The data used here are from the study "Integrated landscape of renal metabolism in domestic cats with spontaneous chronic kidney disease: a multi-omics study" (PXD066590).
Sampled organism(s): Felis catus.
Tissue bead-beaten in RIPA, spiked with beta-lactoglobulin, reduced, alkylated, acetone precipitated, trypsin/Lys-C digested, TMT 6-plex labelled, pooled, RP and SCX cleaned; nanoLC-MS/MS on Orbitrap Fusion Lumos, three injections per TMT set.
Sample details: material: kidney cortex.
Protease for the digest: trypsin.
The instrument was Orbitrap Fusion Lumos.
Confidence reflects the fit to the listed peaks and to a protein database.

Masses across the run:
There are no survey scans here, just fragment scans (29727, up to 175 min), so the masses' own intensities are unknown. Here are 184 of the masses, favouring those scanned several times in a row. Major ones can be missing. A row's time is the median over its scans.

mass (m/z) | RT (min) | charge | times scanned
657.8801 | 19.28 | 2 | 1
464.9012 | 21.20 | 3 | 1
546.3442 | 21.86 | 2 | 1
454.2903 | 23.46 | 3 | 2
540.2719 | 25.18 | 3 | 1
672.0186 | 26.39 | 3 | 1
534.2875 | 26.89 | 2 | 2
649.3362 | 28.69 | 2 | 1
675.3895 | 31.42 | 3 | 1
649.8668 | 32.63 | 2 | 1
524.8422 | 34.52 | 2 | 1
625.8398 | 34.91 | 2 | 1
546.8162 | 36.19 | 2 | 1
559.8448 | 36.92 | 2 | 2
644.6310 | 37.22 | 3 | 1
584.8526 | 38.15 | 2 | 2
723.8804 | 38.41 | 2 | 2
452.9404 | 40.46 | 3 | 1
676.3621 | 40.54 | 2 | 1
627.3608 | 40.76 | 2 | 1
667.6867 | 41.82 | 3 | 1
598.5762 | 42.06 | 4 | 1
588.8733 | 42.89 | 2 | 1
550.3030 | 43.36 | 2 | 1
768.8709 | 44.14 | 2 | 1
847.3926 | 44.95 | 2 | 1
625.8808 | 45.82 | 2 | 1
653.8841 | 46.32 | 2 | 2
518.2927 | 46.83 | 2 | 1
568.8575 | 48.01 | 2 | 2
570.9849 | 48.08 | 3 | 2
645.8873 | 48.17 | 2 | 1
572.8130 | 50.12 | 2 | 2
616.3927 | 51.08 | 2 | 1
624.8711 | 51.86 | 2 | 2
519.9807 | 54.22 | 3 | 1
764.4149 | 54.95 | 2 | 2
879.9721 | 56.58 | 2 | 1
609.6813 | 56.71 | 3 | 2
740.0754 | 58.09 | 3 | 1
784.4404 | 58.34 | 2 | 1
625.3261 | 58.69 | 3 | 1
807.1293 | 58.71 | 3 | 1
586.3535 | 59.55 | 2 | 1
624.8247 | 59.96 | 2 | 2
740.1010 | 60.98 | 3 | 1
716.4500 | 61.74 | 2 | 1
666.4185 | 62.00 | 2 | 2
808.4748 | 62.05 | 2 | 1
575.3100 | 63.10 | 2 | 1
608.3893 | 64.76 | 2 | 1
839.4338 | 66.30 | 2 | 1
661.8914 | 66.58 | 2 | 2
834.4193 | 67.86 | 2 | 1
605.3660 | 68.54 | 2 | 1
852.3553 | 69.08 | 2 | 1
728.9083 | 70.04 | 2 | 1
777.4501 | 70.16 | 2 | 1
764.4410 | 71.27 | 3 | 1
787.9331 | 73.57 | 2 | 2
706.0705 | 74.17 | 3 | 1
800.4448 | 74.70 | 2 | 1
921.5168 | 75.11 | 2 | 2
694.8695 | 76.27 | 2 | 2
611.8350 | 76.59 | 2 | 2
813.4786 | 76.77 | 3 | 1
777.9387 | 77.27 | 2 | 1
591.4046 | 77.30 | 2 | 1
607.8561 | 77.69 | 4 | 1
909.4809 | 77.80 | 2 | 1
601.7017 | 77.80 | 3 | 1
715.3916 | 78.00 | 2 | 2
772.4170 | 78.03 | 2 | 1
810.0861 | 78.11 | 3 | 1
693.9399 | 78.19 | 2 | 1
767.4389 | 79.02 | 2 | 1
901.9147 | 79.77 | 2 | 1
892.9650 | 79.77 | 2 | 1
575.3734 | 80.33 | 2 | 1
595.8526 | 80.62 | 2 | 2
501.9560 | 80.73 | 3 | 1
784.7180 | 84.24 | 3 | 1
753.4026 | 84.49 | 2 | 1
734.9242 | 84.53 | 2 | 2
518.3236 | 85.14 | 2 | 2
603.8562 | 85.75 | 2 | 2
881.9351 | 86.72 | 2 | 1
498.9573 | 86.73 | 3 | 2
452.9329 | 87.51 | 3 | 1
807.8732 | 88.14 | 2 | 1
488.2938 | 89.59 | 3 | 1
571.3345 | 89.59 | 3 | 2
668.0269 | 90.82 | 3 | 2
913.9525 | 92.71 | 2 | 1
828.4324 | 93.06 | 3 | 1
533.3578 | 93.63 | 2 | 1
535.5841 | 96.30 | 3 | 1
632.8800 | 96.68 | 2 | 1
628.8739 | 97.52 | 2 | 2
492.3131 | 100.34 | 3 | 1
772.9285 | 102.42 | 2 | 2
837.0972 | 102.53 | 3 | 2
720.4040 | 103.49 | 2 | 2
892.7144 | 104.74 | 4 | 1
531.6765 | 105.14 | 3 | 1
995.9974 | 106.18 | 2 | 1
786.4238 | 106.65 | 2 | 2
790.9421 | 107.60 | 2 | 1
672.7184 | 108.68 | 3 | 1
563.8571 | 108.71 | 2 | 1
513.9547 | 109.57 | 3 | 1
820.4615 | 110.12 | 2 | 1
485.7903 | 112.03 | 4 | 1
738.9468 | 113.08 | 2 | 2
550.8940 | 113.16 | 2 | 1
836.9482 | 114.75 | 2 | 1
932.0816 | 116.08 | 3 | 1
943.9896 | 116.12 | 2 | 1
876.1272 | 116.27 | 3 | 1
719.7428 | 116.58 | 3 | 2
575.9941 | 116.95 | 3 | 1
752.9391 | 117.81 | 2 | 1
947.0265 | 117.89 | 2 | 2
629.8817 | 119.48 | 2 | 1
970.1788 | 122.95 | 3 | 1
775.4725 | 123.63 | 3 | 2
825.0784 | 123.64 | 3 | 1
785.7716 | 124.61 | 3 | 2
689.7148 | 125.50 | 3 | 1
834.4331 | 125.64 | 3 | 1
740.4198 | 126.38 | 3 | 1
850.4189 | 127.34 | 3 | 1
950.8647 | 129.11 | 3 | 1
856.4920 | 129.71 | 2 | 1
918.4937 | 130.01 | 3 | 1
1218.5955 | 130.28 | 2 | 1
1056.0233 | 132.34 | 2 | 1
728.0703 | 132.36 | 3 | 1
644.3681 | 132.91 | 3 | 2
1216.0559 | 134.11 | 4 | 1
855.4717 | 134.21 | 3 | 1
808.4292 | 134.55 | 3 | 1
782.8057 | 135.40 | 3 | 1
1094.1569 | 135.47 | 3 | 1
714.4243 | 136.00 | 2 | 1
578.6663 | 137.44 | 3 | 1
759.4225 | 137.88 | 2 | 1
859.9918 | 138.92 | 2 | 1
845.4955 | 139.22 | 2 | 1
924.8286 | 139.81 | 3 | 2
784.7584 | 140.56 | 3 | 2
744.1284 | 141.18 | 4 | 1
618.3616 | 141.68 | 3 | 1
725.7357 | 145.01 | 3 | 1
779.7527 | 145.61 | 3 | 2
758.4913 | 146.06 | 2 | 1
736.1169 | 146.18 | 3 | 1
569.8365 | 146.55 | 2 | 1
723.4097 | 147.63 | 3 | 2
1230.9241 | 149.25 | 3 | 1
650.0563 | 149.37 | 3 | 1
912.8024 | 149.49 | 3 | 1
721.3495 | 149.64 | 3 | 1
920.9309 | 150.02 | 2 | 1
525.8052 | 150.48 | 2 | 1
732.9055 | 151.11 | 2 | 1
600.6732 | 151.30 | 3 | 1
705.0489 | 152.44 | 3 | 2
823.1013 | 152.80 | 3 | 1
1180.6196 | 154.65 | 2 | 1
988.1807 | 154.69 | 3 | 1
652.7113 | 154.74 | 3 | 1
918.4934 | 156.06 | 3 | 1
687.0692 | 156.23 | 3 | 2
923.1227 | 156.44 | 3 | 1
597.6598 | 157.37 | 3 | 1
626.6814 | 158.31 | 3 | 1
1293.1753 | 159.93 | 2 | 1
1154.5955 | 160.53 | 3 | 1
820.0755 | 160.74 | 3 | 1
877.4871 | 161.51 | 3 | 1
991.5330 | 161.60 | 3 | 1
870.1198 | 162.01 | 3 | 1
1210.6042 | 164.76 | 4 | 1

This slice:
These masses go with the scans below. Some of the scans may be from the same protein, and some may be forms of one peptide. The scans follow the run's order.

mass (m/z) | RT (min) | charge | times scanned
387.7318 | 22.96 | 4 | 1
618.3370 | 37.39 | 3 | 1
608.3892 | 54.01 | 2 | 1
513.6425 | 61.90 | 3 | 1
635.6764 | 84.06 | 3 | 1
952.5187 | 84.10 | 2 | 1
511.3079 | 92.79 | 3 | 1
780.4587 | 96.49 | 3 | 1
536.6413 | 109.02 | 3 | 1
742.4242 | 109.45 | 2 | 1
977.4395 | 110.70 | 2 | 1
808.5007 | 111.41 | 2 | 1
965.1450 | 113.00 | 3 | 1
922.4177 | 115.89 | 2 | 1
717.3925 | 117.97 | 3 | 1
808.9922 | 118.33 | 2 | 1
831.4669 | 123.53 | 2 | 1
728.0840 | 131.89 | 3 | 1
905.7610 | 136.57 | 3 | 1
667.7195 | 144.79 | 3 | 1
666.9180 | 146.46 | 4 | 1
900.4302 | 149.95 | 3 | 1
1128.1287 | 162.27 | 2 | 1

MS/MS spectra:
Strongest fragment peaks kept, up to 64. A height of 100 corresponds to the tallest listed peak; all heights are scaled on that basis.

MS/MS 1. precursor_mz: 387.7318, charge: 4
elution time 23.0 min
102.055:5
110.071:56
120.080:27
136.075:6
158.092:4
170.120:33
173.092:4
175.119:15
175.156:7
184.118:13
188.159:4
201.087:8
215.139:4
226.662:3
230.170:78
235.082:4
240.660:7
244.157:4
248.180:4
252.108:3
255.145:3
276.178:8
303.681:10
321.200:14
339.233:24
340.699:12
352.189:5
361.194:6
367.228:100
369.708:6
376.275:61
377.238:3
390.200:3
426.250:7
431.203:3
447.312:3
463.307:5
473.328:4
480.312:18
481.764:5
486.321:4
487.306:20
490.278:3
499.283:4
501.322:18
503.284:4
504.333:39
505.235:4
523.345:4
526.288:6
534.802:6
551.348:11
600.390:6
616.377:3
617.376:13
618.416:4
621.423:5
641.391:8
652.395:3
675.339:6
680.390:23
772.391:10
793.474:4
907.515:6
Peptide: (tmt)-HLAELNHQK(tmt) (99%)
Ion assignments: 102.055 -> imm. E; 110.071 -> imm. H; 173.092 -> int(AE-CO); 184.118 -> b1++; 201.087 -> int(AE); 230.170 -> cleaved tag; 240.660 -> b2++; 244.157 -> y2-NH3++; 252.108 -> int(NH); 276.178 -> b3++; 321.200 -> y3++; 339.233 -> a1+; 340.699 -> b4++; 367.228 -> b1+; 369.708 -> y4-NH3++; 376.275 -> y1+; 426.250 -> y5-NH3++; 480.312 -> b2+; 486.321 -> y2-H2O+; 487.306 -> y2-NH3+; 490.278 -> y6-H2O++; 499.283 -> y6++; 504.333 -> y2+; 526.288 -> y7-NH3++; 534.802 -> y7++; 551.348 -> b3+; 641.391 -> y3+; 652.395 -> a4+; 680.390 -> b4+; 793.474 -> b5+; 907.515 -> b6+

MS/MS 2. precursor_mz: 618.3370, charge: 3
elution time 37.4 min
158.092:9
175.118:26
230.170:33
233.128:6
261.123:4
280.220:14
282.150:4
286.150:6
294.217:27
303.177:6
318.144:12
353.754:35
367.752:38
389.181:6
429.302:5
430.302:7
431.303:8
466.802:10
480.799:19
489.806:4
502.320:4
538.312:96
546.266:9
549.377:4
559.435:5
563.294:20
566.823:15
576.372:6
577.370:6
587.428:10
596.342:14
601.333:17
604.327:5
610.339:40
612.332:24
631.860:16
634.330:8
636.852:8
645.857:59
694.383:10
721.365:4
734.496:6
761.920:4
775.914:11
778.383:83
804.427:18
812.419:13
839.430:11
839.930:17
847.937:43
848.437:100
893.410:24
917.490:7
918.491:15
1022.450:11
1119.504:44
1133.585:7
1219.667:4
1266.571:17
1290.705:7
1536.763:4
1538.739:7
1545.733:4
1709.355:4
Peptide: (tmt)-K(tmt)FPEDGSAPYGAR (99%)
Ion assignments: 158.092 -> y1-NH3+; 175.118 -> y1+; 230.170 -> cleaved tag; 233.128 -> int(PY-CO); 261.123 -> int(PY); 282.150 -> y5++; 286.150 -> y3-NH3+; 294.217 -> b1++; 303.177 -> y3+; 318.144 -> int(PYG); 367.752 -> b2++; 389.181 -> int(APYG); 480.799 -> b4++; 538.312 -> b5++; 546.266 -> y5-NH3+; 559.435 -> a1+; 563.294 -> y5+; 566.823 -> b6++; 587.428 -> b1+; 601.333 -> b7-H2O++; 610.339 -> b7++; 612.332 -> parent-H2O+++; 634.330 -> y6+; 636.852 -> b8-H2O++; 645.857 -> b8++; 694.383 -> b9++; 721.365 -> y7+; 734.496 -> b2+; 775.914 -> b10++; 778.383 -> y8+; 804.427 -> b11++; 893.410 -> y9+; 1022.450 -> y10+; 1119.504 -> y11+; 1219.667 -> b7+; 1266.571 -> y12+; 1290.705 -> b8+

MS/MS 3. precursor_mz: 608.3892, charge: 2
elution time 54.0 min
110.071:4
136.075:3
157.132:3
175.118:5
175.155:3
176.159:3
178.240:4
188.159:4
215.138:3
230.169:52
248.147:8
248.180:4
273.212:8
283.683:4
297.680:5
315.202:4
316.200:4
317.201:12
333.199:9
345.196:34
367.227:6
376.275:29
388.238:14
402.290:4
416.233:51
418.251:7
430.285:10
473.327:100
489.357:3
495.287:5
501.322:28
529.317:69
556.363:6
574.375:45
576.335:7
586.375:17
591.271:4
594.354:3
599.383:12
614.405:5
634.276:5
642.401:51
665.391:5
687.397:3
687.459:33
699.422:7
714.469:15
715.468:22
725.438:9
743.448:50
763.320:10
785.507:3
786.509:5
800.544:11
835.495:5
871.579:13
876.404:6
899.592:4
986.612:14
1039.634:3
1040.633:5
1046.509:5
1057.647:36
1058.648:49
Peptide: (tmt)-DAIITPK(tmt) (99%)
Ion assignments: 215.138 -> int(IT); 230.169 -> cleaved tag; 317.201 -> a1+; 345.196 -> b1+; 376.275 -> y1+; 388.238 -> a2+; 416.233 -> b2+; 473.327 -> y2+; 501.322 -> a3+; 529.317 -> b3+; 556.363 -> y3-H2O+; 574.375 -> y3+; 599.383 -> parent-H2O++; 614.405 -> a4+; 642.401 -> b4+; 687.459 -> y4+; 725.438 -> b5-H2O+; 743.448 -> b5+; 800.544 -> y5+; 871.579 -> y6+

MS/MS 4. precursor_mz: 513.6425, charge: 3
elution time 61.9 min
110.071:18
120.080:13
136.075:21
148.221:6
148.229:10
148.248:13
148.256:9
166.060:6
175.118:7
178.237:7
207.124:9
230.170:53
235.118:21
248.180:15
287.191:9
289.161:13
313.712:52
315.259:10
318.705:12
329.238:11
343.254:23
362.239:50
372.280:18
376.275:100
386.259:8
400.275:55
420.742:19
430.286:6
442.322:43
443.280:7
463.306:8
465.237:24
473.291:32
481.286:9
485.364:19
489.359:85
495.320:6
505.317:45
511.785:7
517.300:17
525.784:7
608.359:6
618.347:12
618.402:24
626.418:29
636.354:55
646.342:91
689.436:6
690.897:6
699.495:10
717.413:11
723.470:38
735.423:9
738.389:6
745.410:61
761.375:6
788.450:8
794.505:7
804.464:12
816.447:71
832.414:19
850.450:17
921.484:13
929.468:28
Peptide: (tmt)-VGMEVAPHLK(tmt) (99%)
Ion assignments: 110.071 -> imm. H; 207.124 -> int(PH-CO); 230.170 -> cleaved tag; 235.118 -> int(PH); 313.712 -> y3++; 329.238 -> b1+; 362.239 -> y4++; 376.275 -> y1+; 386.259 -> b2+; 489.359 -> y2+; 517.300 -> b3+; 525.784 -> b8++; 618.347 -> a4+; 626.418 -> y3+; 646.342 -> b4+; 717.413 -> a5+; 723.470 -> y4+; 745.410 -> b5+; 788.450 -> a6+; 794.505 -> y5+; 816.447 -> b6+

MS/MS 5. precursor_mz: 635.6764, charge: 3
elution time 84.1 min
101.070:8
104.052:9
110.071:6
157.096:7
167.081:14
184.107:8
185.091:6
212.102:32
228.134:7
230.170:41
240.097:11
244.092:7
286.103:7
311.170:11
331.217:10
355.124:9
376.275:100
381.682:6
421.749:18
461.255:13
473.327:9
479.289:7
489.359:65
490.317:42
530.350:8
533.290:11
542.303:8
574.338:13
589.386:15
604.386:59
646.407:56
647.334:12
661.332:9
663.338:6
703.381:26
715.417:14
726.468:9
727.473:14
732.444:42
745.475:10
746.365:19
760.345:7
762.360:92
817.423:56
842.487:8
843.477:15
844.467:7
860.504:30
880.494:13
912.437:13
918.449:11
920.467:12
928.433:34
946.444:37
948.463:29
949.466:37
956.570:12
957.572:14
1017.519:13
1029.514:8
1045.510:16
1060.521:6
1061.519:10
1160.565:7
Peptide: (tmt)-SGSLENMPN(deam)VGVNK(tmt) (98%)
Ion assignments: 104.052 -> imm. M; 230.170 -> cleaved tag; 376.275 -> y1+; 461.255 -> b3+; 490.317 -> y2+; 574.338 -> b4+; 589.386 -> y3+; 646.407 -> y4+; 703.381 -> b5+; 745.475 -> y5+; 817.423 -> b6+; 843.477 -> y6-NH3+; 860.504 -> y6+; 920.467 -> a7+; 948.463 -> b7+; 1017.519 -> a8+; 1045.510 -> b8+

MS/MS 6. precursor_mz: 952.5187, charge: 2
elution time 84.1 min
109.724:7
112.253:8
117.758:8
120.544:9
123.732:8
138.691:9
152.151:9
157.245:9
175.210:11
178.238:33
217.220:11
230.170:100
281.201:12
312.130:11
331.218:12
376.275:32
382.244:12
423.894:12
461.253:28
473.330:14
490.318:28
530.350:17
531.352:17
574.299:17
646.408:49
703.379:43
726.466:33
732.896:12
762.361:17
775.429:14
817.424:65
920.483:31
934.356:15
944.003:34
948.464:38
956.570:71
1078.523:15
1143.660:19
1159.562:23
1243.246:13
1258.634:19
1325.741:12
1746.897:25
Relative to scan 5, this peptide measures about 0.98 Da lighter. The peaks in common include that scan's b3+, b5+, b6+, b7+, y1+, y2+ and y4+.
Peptide: (tmt)-SGSLENMPNVGVNK(tmt) (99%)
Ion assignments: 230.170 -> cleaved tag; 376.275 -> y1+; 461.253 -> b3+; 490.318 -> y2+; 646.408 -> y4+; 703.379 -> b5+; 817.424 -> b6+; 944.003 -> parent-NH3++; 948.464 -> b7+; 956.570 -> y7+; 1159.562 -> b9+; 1258.634 -> b10+

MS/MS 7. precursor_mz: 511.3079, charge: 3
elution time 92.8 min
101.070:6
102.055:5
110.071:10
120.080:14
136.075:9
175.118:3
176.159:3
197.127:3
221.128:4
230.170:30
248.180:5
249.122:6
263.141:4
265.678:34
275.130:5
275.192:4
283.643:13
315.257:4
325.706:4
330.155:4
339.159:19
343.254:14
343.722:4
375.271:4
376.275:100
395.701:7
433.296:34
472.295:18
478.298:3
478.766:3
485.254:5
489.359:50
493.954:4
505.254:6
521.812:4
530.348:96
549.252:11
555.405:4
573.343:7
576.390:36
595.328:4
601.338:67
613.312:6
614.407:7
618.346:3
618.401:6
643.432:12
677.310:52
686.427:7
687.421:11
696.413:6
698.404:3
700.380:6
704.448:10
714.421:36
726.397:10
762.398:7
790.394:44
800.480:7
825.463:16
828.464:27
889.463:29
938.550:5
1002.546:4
Peptide: (tmt)-IEELNQSLK(tmt) (99%)
Ion assignments: 101.070 -> imm. Q; 102.055 -> imm. E; 230.170 -> cleaved tag; 315.257 -> a1+; 343.254 -> b1+; 343.722 -> y4-H2O++; 376.275 -> y1+; 472.295 -> b2+; 489.359 -> y2+; 573.343 -> a3+; 576.390 -> y3+; 595.328 -> y8++; 601.338 -> b3+; 686.427 -> a4+; 687.421 -> y4-NH3+; 696.413 -> b4-H2O+; 704.448 -> y4+; 714.421 -> b4+; 800.480 -> y5-H2O+; 828.464 -> b5+

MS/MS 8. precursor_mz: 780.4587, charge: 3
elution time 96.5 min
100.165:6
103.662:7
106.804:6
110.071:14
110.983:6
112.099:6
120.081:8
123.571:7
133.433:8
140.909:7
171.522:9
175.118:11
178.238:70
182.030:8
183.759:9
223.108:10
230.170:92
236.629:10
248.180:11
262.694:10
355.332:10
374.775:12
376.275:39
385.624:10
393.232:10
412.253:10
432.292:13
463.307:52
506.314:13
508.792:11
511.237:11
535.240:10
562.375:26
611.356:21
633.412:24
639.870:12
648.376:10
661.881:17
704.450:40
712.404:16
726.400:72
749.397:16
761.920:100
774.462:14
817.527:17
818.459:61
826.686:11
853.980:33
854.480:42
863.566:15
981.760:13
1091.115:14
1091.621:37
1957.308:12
Peptide: (tmt)-YIK(tmt)PTC(cam)TEALAAVSK(tmt) (99%)
Ion assignments: 230.170 -> cleaved tag; 376.275 -> y1+; 393.232 -> b1+; 432.292 -> b3++; 463.307 -> y2+; 506.314 -> b2+; 562.375 -> y3+; 611.356 -> b6++; 633.412 -> y4+; 661.881 -> b7++; 704.450 -> y5+; 726.400 -> b8++; 761.920 -> b9++; 817.527 -> y6+; 818.459 -> b10++; 853.980 -> b11++; 854.480 -> b11++ isotope; 863.566 -> b3+

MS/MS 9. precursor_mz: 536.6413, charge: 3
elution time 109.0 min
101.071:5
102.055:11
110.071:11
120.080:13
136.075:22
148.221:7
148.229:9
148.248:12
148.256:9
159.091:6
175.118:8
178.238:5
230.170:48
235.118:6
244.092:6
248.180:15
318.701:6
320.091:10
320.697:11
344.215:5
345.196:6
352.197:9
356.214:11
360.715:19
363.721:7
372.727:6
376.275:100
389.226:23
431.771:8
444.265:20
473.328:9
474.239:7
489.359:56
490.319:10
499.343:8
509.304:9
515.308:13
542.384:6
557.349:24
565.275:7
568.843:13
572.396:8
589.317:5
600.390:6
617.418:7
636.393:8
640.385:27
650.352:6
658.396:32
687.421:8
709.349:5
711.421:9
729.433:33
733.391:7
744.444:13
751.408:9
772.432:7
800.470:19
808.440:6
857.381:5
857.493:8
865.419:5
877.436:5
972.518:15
Peptide: (tmt)-DVITAAGDM(ox)LK(tmt) (99%)
Ion assignments: 230.170 -> cleaved tag; 244.092 -> int(AGD); 318.701 -> y3++; 320.091 -> int(GDM(ox)); 345.196 -> b1+; 376.275 -> y1+; 444.265 -> b2+; 489.359 -> y2+; 515.308 -> parent-CH4SO+++; 557.349 -> b3+; 572.396 -> y3-CH4SO+; 636.393 -> y3+; 640.385 -> b4-H2O+; 658.396 -> b4+; 687.421 -> y4-CH4SO+; 711.421 -> b5-H2O+; 729.433 -> b5+; 744.444 -> y5-CH4SO+; 800.470 -> b6+; 808.440 -> y5+; 857.493 -> b7+; 972.518 -> b8+

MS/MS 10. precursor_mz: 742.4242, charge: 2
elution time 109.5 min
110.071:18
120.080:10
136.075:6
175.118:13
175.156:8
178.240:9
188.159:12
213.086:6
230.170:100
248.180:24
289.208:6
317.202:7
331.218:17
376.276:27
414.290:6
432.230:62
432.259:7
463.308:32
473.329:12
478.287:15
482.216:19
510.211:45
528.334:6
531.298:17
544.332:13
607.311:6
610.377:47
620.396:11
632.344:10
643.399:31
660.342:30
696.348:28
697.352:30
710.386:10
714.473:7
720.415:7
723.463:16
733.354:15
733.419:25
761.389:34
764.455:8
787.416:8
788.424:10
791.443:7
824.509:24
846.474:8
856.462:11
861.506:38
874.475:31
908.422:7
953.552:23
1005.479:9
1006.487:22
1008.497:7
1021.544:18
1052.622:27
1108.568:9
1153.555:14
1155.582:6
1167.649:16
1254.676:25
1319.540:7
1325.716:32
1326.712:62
Peptide: (tmt)-SDVETIFSK(tmt) (99%)
Ion assignments: 120.080 -> imm. F; 230.170 -> cleaved tag; 289.208 -> a1+; 317.202 -> b1+; 376.276 -> y1+; 432.230 -> b2+; 463.308 -> y2+; 531.298 -> b3+; 610.377 -> y3+; 632.344 -> a4+; 660.342 -> b4+; 723.463 -> y4+; 733.419 -> parent-H2O++; 761.389 -> b5+; 824.509 -> y5+; 846.474 -> a6+; 856.462 -> b6-H2O+; 874.475 -> b6+; 953.552 -> y6+; 1021.544 -> b7+; 1052.622 -> y7+; 1108.568 -> b8+; 1167.649 -> y8+

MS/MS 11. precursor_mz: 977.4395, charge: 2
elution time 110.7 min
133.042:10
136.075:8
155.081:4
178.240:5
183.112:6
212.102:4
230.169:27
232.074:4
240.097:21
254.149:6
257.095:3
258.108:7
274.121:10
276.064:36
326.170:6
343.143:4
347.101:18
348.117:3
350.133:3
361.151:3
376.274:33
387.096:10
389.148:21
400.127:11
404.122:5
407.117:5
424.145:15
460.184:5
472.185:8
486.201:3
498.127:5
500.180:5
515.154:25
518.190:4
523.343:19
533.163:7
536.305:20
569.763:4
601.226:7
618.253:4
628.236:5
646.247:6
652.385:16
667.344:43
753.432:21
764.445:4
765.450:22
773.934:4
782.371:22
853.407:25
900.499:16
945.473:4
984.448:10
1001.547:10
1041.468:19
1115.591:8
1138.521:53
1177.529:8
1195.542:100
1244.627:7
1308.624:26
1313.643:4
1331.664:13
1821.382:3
Peptide: EQC(cam)DLLGPGMADMC(cam)K(tmt) (99%)
Ion assignments: 133.042 -> imm. C(cam); 155.081 -> int(GP); 212.102 -> int(GPG); 230.169 -> cleaved tag; 240.097 -> b2-H2O+; 258.108 -> b2+; 276.064 -> int(C(cam)D); 343.143 -> int(GPGM); 376.274 -> y1+; 389.148 -> int(C(cam)DL); 400.127 -> b3-H2O+; 404.122 -> int(QC(cam)D); 472.185 -> int(PGMAD); 515.154 -> b4-H2O+; 533.163 -> b4+; 536.305 -> y2+; 569.763 -> y8++; 618.253 -> a5+; 628.236 -> b5-H2O+; 646.247 -> b5+; 667.344 -> y3+; 782.371 -> y4+; 853.407 -> y5+; 984.448 -> y6+; 1041.468 -> y7+; 1138.521 -> y8+; 1177.529 -> y9-H2O+; 1195.542 -> y9+; 1308.624 -> y10+

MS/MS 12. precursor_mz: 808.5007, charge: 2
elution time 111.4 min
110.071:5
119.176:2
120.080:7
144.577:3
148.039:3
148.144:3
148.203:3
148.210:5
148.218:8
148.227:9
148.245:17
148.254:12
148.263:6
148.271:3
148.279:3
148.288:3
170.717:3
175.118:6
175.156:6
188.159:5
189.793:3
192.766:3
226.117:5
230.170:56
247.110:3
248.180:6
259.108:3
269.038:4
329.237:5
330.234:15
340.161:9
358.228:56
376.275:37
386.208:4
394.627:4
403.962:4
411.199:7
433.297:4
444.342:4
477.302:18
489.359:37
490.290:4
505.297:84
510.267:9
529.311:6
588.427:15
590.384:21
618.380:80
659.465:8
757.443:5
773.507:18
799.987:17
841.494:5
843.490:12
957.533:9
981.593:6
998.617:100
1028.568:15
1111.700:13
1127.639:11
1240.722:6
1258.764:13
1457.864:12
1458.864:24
Peptide: (tmt)-QFLPQNAVLK(tmt) (99%)
Ion assignments: 120.080 -> imm. F; 226.117 -> int(PQ); 230.170 -> cleaved tag; 330.234 -> a1+; 340.161 -> int(PQN); 358.228 -> b1+; 376.275 -> y1+; 411.199 -> int(PQNA); 477.302 -> a2+; 489.359 -> y2+; 505.297 -> b2+; 510.267 -> int(PQNAV); 588.427 -> y3+; 590.384 -> a3+; 618.380 -> b3+; 659.465 -> y4+; 773.507 -> y5+; 799.987 -> parent-NH3++; 843.490 -> b5+; 957.533 -> b6+; 981.593 -> y7-NH3+; 998.617 -> y7+; 1028.568 -> b7+; 1111.700 -> y8+; 1127.639 -> b8+; 1240.722 -> b9+; 1258.764 -> y9+

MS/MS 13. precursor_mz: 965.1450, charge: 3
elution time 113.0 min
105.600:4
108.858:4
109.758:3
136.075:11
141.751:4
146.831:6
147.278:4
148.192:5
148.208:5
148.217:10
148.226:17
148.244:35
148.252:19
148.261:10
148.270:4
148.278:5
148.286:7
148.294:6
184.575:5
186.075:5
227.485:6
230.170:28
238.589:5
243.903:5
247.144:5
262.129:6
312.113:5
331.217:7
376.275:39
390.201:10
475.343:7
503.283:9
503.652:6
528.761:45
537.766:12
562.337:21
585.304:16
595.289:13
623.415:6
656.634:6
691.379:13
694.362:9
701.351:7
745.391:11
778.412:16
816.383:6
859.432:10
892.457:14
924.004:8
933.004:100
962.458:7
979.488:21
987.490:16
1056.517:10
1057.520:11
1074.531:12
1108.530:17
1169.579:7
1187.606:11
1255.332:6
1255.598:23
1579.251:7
Peptide: (tmt)-TPESTGGQSLSTYVFESNSEGEK(tmt) at M+1 (99%)
Ion assignments: 136.075 -> imm. Y; 230.170 -> cleaved tag; 331.217 -> b1+; 376.275 -> y1+; 562.337 -> y3+; 691.379 -> y4+; 745.391 -> b5+; 778.412 -> y5+; 859.432 -> b7+; 892.457 -> y6+; 962.458 -> y7-NH3+; 979.488 -> y7+; 987.490 -> b8+; 1056.517 -> b9-H2O+; 1057.520 -> b9-H2O+ isotope; 1074.531 -> b9+; 1108.530 -> y8+; 1187.606 -> b10+; 1255.598 -> y9+

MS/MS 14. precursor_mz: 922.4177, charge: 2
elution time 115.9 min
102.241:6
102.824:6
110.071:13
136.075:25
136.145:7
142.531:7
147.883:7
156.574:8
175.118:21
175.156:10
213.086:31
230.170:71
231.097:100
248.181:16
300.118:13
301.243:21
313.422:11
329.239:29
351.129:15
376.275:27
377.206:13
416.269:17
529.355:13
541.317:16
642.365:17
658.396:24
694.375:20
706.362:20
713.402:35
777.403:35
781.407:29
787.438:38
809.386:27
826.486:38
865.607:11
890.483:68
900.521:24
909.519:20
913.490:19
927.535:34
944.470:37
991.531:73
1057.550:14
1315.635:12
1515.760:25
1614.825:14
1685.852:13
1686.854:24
Peptide: (tmt)-M(ox)VETALTPDSC(cam)YPD (90%)
Ion assignments: 136.075 -> imm. Y; 213.086 -> y2-H2O+; 230.170 -> cleaved tag; 231.097 -> y2+; 300.118 -> int(PDS); 377.206 -> b1+; 541.317 -> b3-CH4SO+; 642.365 -> b4-CH4SO+; 706.362 -> b4+; 713.402 -> b5-CH4SO+; 777.403 -> b5+; 826.486 -> b6-CH4SO+; 890.483 -> b6+; 927.535 -> b7-CH4SO+; 991.531 -> b7+

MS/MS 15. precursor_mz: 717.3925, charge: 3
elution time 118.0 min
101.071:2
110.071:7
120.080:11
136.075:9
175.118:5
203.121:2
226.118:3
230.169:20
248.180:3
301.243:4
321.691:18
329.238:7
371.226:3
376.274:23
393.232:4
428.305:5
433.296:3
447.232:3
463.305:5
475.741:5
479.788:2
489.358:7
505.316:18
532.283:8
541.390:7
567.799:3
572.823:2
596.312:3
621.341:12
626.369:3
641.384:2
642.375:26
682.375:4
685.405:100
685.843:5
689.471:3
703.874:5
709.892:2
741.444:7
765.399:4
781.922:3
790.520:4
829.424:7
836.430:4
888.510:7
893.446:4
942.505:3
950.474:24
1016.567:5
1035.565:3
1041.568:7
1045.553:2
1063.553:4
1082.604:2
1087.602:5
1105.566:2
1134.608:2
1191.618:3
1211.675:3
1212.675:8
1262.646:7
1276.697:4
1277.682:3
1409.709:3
Peptide: (tmt)-YLN(deam)SGAGGLAGAFVHEK(tmt) (98%)
Ion assignments: 110.071 -> imm. H; 120.080 -> imm. F; 136.075 -> imm. Y; 230.169 -> cleaved tag; 321.691 -> y3++; 371.226 -> y4++; 376.274 -> y1+; 393.232 -> b1+; 505.316 -> y2+; 621.341 -> b3+; 642.375 -> y3+; 741.444 -> y4+; 765.399 -> b5+; 836.430 -> b6+; 888.510 -> y5+; 893.446 -> b7+; 950.474 -> b8+; 1016.567 -> y7+; 1035.565 -> a9+; 1045.553 -> b9-H2O+; 1063.553 -> b9+; 1087.602 -> y8+; 1191.618 -> b11+; 1262.646 -> b12+; 1409.709 -> b13+

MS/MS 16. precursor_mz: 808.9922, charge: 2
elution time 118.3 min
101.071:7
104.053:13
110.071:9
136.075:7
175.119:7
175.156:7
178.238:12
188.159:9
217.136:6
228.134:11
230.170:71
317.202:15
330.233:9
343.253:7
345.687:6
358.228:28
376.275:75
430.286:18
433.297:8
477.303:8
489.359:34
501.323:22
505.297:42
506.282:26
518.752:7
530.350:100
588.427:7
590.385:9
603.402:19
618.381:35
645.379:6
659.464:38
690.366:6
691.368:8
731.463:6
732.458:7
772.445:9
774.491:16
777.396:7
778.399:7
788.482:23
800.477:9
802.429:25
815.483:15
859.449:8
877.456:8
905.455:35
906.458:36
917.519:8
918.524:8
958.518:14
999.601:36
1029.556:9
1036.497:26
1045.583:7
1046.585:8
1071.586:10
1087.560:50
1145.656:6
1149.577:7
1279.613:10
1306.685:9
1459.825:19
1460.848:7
Relative to scan 12, the neutral mass is about 0.98 Da heavier. Shared peaks include that scan's b1+, b2+, b3+, y1+, y2+, y3+ and y4+. Shifted by that mass: that scan's b6+ to 958.518, b7+ to 1029.556, y5+ to 774.491, y7+ to 999.601.
Peptide: (tmt)-QFLPQN(deam)AVLK(tmt) (99%)
Ion assignments: 101.071 -> imm. Q; 230.170 -> cleaved tag; 330.233 -> a1+; 358.228 -> b1+; 376.275 -> y1+; 477.303 -> a2+; 489.359 -> y2+; 505.297 -> b2+; 588.427 -> y3+; 590.385 -> a3+; 618.381 -> b3+; 659.464 -> y4+; 774.491 -> y5+; 800.477 -> parent-NH3++; 958.518 -> b6+; 999.601 -> y7+; 1029.556 -> b7+

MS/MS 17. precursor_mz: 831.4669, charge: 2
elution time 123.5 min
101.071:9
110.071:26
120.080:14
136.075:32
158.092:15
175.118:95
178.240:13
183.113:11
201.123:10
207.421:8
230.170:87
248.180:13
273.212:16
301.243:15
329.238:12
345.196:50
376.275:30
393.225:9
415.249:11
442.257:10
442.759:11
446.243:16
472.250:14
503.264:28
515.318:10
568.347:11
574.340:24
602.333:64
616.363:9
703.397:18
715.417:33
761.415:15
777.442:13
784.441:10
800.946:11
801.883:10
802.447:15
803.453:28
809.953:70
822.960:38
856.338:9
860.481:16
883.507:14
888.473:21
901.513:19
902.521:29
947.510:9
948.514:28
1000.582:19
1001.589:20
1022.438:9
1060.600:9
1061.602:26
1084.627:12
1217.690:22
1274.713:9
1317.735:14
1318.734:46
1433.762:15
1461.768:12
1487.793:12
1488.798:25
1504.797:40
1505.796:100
Peptide: (tmt)-DTGVISVVTTGLDR (99%)
Ion assignments: 158.092 -> y1-NH3+; 175.118 -> y1+; 230.170 -> cleaved tag; 345.196 -> b1+; 446.243 -> b2+; 503.264 -> b3+; 574.340 -> a4+; 602.333 -> b4+; 715.417 -> b5+; 761.415 -> y7+; 784.441 -> b6-H2O+; 802.447 -> b6+; 860.481 -> y8+; 883.507 -> b7-H2O+; 901.513 -> b7+; 947.510 -> y9+; 1000.582 -> b8+; 1001.589 -> b8+ isotope; 1060.600 -> y10+; 1317.735 -> y13+

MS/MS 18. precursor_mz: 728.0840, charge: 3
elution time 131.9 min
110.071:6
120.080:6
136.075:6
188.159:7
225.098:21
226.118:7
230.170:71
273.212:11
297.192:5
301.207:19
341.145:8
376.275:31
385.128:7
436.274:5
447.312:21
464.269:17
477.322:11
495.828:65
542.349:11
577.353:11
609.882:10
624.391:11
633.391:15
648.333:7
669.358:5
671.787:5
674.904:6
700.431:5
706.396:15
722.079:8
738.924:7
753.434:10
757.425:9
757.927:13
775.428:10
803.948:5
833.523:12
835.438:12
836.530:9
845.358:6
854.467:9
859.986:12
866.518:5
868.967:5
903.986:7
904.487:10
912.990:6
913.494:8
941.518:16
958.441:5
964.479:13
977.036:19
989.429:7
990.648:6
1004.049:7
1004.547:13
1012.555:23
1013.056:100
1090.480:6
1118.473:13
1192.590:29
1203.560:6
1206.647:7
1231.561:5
Peptide: (tmt)-AYLEEELDK(tmt)WAK(tmt) (99%)
Ion assignments: 136.075 -> imm. Y; 230.170 -> cleaved tag; 273.212 -> a1+; 301.207 -> b1+; 376.275 -> y1+; 436.274 -> a2+; 447.312 -> y2+; 464.269 -> b2+; 495.828 -> y4++; 577.353 -> b3+; 609.882 -> y6++; 633.391 -> y3+; 706.396 -> b4+; 722.079 -> parent-H2O+++; 738.924 -> y8++; 775.428 -> b9++; 835.438 -> b5+; 859.986 -> y10++; 903.986 -> b11++; 904.487 -> b11++ isotope; 941.518 -> y11++; 964.479 -> b6+; 990.648 -> y4+; 1192.590 -> b8+

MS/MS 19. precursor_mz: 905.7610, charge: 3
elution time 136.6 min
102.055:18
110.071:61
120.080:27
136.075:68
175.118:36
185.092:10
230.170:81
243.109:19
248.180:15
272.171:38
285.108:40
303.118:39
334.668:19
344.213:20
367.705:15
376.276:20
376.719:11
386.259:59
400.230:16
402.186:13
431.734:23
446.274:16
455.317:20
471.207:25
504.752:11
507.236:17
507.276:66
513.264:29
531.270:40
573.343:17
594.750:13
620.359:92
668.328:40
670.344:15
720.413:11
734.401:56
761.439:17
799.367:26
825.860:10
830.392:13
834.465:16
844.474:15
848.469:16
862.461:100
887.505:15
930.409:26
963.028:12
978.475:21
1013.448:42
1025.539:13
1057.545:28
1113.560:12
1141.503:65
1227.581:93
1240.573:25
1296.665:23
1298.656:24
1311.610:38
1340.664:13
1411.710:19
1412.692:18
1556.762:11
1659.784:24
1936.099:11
Peptide: (tmt)-NYINQYSDIAVQM(ox)MMHMQPR (95%)
Ion assignments: 110.071 -> imm. H; 136.075 -> imm. Y; 175.118 -> y1+; 230.170 -> cleaved tag; 243.109 -> int(NQ); 272.171 -> y2+; 334.668 -> y5++; 344.213 -> b1+; 400.230 -> y3+; 507.276 -> b2+; 531.270 -> y4+; 620.359 -> b3+; 668.328 -> y5+; 734.401 -> b4+; 799.367 -> y6+; 834.465 -> a5+; 862.461 -> b5+; 930.409 -> y7+; 1013.448 -> y8-CH4SO+; 1141.503 -> y9-CH4SO+; 1227.581 -> b8+; 1240.573 -> y10-CH4SO+; 1311.610 -> y11-CH4SO+; 1340.664 -> b9+; 1411.710 -> b10+

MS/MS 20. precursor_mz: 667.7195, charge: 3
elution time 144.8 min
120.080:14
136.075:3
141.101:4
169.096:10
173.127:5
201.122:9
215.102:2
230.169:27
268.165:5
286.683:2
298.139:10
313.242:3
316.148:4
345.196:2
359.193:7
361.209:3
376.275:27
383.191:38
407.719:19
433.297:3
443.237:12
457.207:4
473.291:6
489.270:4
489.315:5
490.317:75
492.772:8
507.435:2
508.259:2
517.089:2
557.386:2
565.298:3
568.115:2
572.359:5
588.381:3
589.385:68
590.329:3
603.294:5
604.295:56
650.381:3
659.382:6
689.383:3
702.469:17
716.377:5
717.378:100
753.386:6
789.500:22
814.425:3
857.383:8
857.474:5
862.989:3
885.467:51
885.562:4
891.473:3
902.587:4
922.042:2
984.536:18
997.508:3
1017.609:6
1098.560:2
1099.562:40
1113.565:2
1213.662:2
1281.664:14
Peptide: (tmt)-MQDLPAVDLSLVNK(tmt) (99%)
Ion assignments: 141.101 -> int(PA-CO); 169.096 -> int(PA); 173.127 -> int(LS-CO); 201.122 -> int(LS); 215.102 -> int(VD); 230.169 -> cleaved tag; 268.165 -> int(PAV); 286.683 -> y3-NH3++; 298.139 -> int(DLS-H2O); 316.148 -> int(DLS); 361.209 -> b1+; 376.275 -> y1+; 383.191 -> int(PAVD); 473.291 -> y2-NH3+; 489.270 -> b2+; 490.317 -> y2+; 572.359 -> y3-NH3+; 589.385 -> y3+; 604.295 -> b3+; 689.383 -> a4+; 702.469 -> y4+; 717.378 -> b4+; 789.500 -> y5+; 814.425 -> b5+; 857.474 -> a6+; 885.467 -> b6+; 885.562 -> y6-NH3+; 902.587 -> y6+; 984.536 -> b7+; 1017.609 -> y7+; 1099.562 -> b8+; 1281.664 -> b10-H2O+

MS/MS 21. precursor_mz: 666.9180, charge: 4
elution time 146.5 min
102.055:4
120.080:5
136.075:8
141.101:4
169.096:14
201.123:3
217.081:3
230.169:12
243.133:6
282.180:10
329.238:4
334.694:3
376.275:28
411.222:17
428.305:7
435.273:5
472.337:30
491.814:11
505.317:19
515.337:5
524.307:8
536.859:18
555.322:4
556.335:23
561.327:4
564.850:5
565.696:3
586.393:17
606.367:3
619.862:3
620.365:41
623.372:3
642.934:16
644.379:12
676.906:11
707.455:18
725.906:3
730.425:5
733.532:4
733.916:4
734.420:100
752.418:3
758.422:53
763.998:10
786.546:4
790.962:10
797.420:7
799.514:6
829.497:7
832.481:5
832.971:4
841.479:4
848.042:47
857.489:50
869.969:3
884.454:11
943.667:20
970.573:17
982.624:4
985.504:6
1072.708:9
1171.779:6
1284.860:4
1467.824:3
Peptide: (tmt)-VVSENVIPALELVEPIK(tmt)K(tmt) (99%)
Ion assignments: 102.055 -> imm. E; 141.101 -> int(PA-CO); 169.096 -> int(PA); 217.081 -> int(SE); 230.169 -> cleaved tag; 243.133 -> int(LE); 282.180 -> int(IPA); 329.238 -> b1+; 376.275 -> y1+; 411.222 -> int(PALE); 428.305 -> b2+; 472.337 -> y4++; 515.337 -> b3+; 524.307 -> int(PALEL); 536.859 -> y5++; 565.696 -> y11+++; 586.393 -> y6++; 623.372 -> int(PALELV); 642.934 -> y7++; 644.379 -> b4+; 707.455 -> y8++; 730.425 -> a5+; 733.532 -> y2+; 758.422 -> b5+; 763.998 -> y9++; 799.514 -> y10++; 829.497 -> a6+; 848.042 -> y11++; 857.489 -> b6+; 943.667 -> y4+; 970.573 -> b7+; 1072.708 -> y5+; 1171.779 -> y6+; 1284.860 -> y7+

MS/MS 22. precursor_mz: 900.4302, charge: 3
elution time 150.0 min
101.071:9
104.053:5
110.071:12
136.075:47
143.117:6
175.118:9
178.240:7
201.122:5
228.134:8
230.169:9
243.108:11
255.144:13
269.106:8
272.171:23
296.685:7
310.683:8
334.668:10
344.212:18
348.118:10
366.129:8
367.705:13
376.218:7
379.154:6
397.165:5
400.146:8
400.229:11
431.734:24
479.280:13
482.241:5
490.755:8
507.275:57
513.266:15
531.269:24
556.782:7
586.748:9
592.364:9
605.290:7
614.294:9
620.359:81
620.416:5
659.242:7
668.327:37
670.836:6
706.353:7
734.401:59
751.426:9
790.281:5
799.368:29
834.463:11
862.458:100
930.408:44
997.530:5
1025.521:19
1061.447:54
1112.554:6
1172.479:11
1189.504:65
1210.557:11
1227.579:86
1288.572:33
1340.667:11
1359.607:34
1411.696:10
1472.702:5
Compared with scan 19, the neutral mass is about 15.99 Da lighter. The peaks in common include scan 19's y1+, y2+, y3+, y4+, y5+, y5++, y6+ and y7+.
Peptide: (tmt)-NYINQYSDIAVQMMMHMQPR (99%)
Ion assignments: 101.071 -> imm. Q; 104.053 -> imm. M; 110.071 -> imm. H; 136.075 -> imm. Y; 175.118 -> y1+; 228.134 -> int(IN); 230.169 -> cleaved tag; 243.108 -> int(NQ); 255.144 -> y2-NH3+; 269.106 -> int(MH); 272.171 -> y2+; 334.668 -> y5++; 344.212 -> b1+; 348.118 -> int(YSD-H2O); 366.129 -> int(YSD); 397.165 -> int(HMQ); 400.146 -> int(MMH); 400.229 -> y3+; 479.280 -> a2+; 507.275 -> b2+; 531.269 -> y4+; 586.748 -> y9-NH3++; 592.364 -> a3+; 620.359 -> b3+; 668.327 -> y5+; 734.401 -> b4+; 799.368 -> y6+; 834.463 -> a5+; 862.458 -> b5+; 930.408 -> y7+; 997.530 -> a6+; 1025.521 -> b6+; 1061.447 -> y8+; 1112.554 -> b7+; 1172.479 -> y9-NH3+; 1189.504 -> y9+; 1210.557 -> b8-NH3+; 1227.579 -> b8+; 1288.572 -> y10+; 1340.667 -> b9+; 1359.607 -> y11+; 1411.696 -> b10+; 1472.702 -> y12+

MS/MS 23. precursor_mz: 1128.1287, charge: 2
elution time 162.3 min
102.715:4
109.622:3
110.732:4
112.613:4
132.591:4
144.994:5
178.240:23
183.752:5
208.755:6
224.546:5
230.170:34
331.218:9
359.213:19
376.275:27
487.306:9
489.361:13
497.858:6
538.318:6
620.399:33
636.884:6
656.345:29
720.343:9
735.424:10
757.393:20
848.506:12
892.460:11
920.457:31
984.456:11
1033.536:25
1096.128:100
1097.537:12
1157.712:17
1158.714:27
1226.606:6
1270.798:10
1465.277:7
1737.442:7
Peptide: (tmt)-EM(ox)VDTYLPVILDMIK(tmt) at M+1 (99%)
Ion assignments: 230.170 -> cleaved tag; 331.218 -> a1+; 359.213 -> b1+; 376.275 -> y1+; 489.361 -> y2+; 538.318 -> int(PVILD); 620.399 -> y3+; 656.345 -> b4-CH4SO+; 720.343 -> b4+; 735.424 -> y4+; 757.393 -> b5-CH4SO+; 848.506 -> y5+; 920.457 -> b6-CH4SO+; 984.456 -> b6+; 1033.536 -> b7-CH4SO+; 1097.537 -> b7+; 1157.712 -> y8+; 1158.714 -> y8+ isotope; 1270.798 -> y9+

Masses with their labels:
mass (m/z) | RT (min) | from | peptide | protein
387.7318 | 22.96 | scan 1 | (tmt)-HLAELNHQK(tmt) | PSAP
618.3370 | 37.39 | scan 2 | (tmt)-K(tmt)FPEDGSAPYGAR | FBP2
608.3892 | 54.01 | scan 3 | (tmt)-DAIITPK(tmt) | FBP2
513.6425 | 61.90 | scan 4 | (tmt)-VGMEVAPHLK(tmt) | VPS35L
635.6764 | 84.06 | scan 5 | (tmt)-SGSLENMPN(deam)VGVNK(tmt) | Biliverdin reductase catalytic domain-containing protein (A0ABI7VQR8)
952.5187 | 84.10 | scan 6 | (tmt)-SGSLENMPNVGVNK(tmt) | Biliverdin reductase catalytic domain-containing protein (A0ABI7VQR8)
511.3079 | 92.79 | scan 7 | (tmt)-IEELNQSLK(tmt) | VPS35L
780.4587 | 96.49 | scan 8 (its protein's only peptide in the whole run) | (tmt)-YIK(tmt)PTC(cam)TEALAAVSK(tmt) | CPB2 (rests on one peptide)
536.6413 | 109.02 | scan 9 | (tmt)-DVITAAGDM(ox)LK(tmt) | PSAP
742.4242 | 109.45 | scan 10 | (tmt)-SDVETIFSK(tmt) | RALY
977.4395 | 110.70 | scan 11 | EQC(cam)DLLGPGMADMC(cam)K(tmt) | PSAP
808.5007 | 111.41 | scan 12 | (tmt)-QFLPQNAVLK(tmt) | LIPA
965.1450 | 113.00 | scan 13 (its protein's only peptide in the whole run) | (tmt)-TPESTGGQSLSTYVFESNSEGEK(tmt) at M+1 | APPL2 (rests on one peptide)
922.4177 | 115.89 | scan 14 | (tmt)-M(ox)VETALTPDSC(cam)YPD | AK6
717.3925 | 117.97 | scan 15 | (tmt)-YLN(deam)SGAGGLAGAFVHEK(tmt) | KYNU
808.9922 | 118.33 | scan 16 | (tmt)-QFLPQN(deam)AVLK(tmt) | LIPA
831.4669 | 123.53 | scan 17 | (tmt)-DTGVISVVTTGLDR | CDH1
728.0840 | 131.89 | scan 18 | (tmt)-AYLEEELDK(tmt)WAK(tmt) | KYNU
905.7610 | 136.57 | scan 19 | (tmt)-NYINQYSDIAVQM(ox)MMHMQPR | PSAP
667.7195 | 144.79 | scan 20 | (tmt)-MQDLPAVDLSLVNK(tmt) | KYNU
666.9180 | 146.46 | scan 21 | (tmt)-VVSENVIPALELVEPIK(tmt)K(tmt) | PSAP
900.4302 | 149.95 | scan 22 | (tmt)-NYINQYSDIAVQMMMHMQPR | PSAP
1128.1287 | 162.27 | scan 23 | (tmt)-EM(ox)VDTYLPVILDMIK(tmt) at M+1 | PSAP

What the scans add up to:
- Scans 1, 9, 11, 19, 21, 22 and 23: 6 peptides of Prosaposin (PSAP, A0ABI7YHN0). These scans cover residues 115-125, 155-169, 191-199, 275-309 and 334-351 of its 571 residues.
- Scans 2 and 3: 2 peptides of Fructose-1,6-bisphosphatase isozyme 2 (FBP2, A0ABI7WG32). These scans cover residues 102-108 and 232-244 of its 339 residues.
- Scans 4 and 7: 2 peptides of VPS35 endosomal protein-sorting factor-like (VPS35L, A0ABI7ZDQ0). These scans cover residues 183-191 and 337-346 of its 958 residues.
- Scans 15, 18 and 20: 3 peptides of Kynureninase (KYNU, A0ABI7Z8M7). These scans cover residues 51-64, 85-96 and 253-269 of its 473 residues.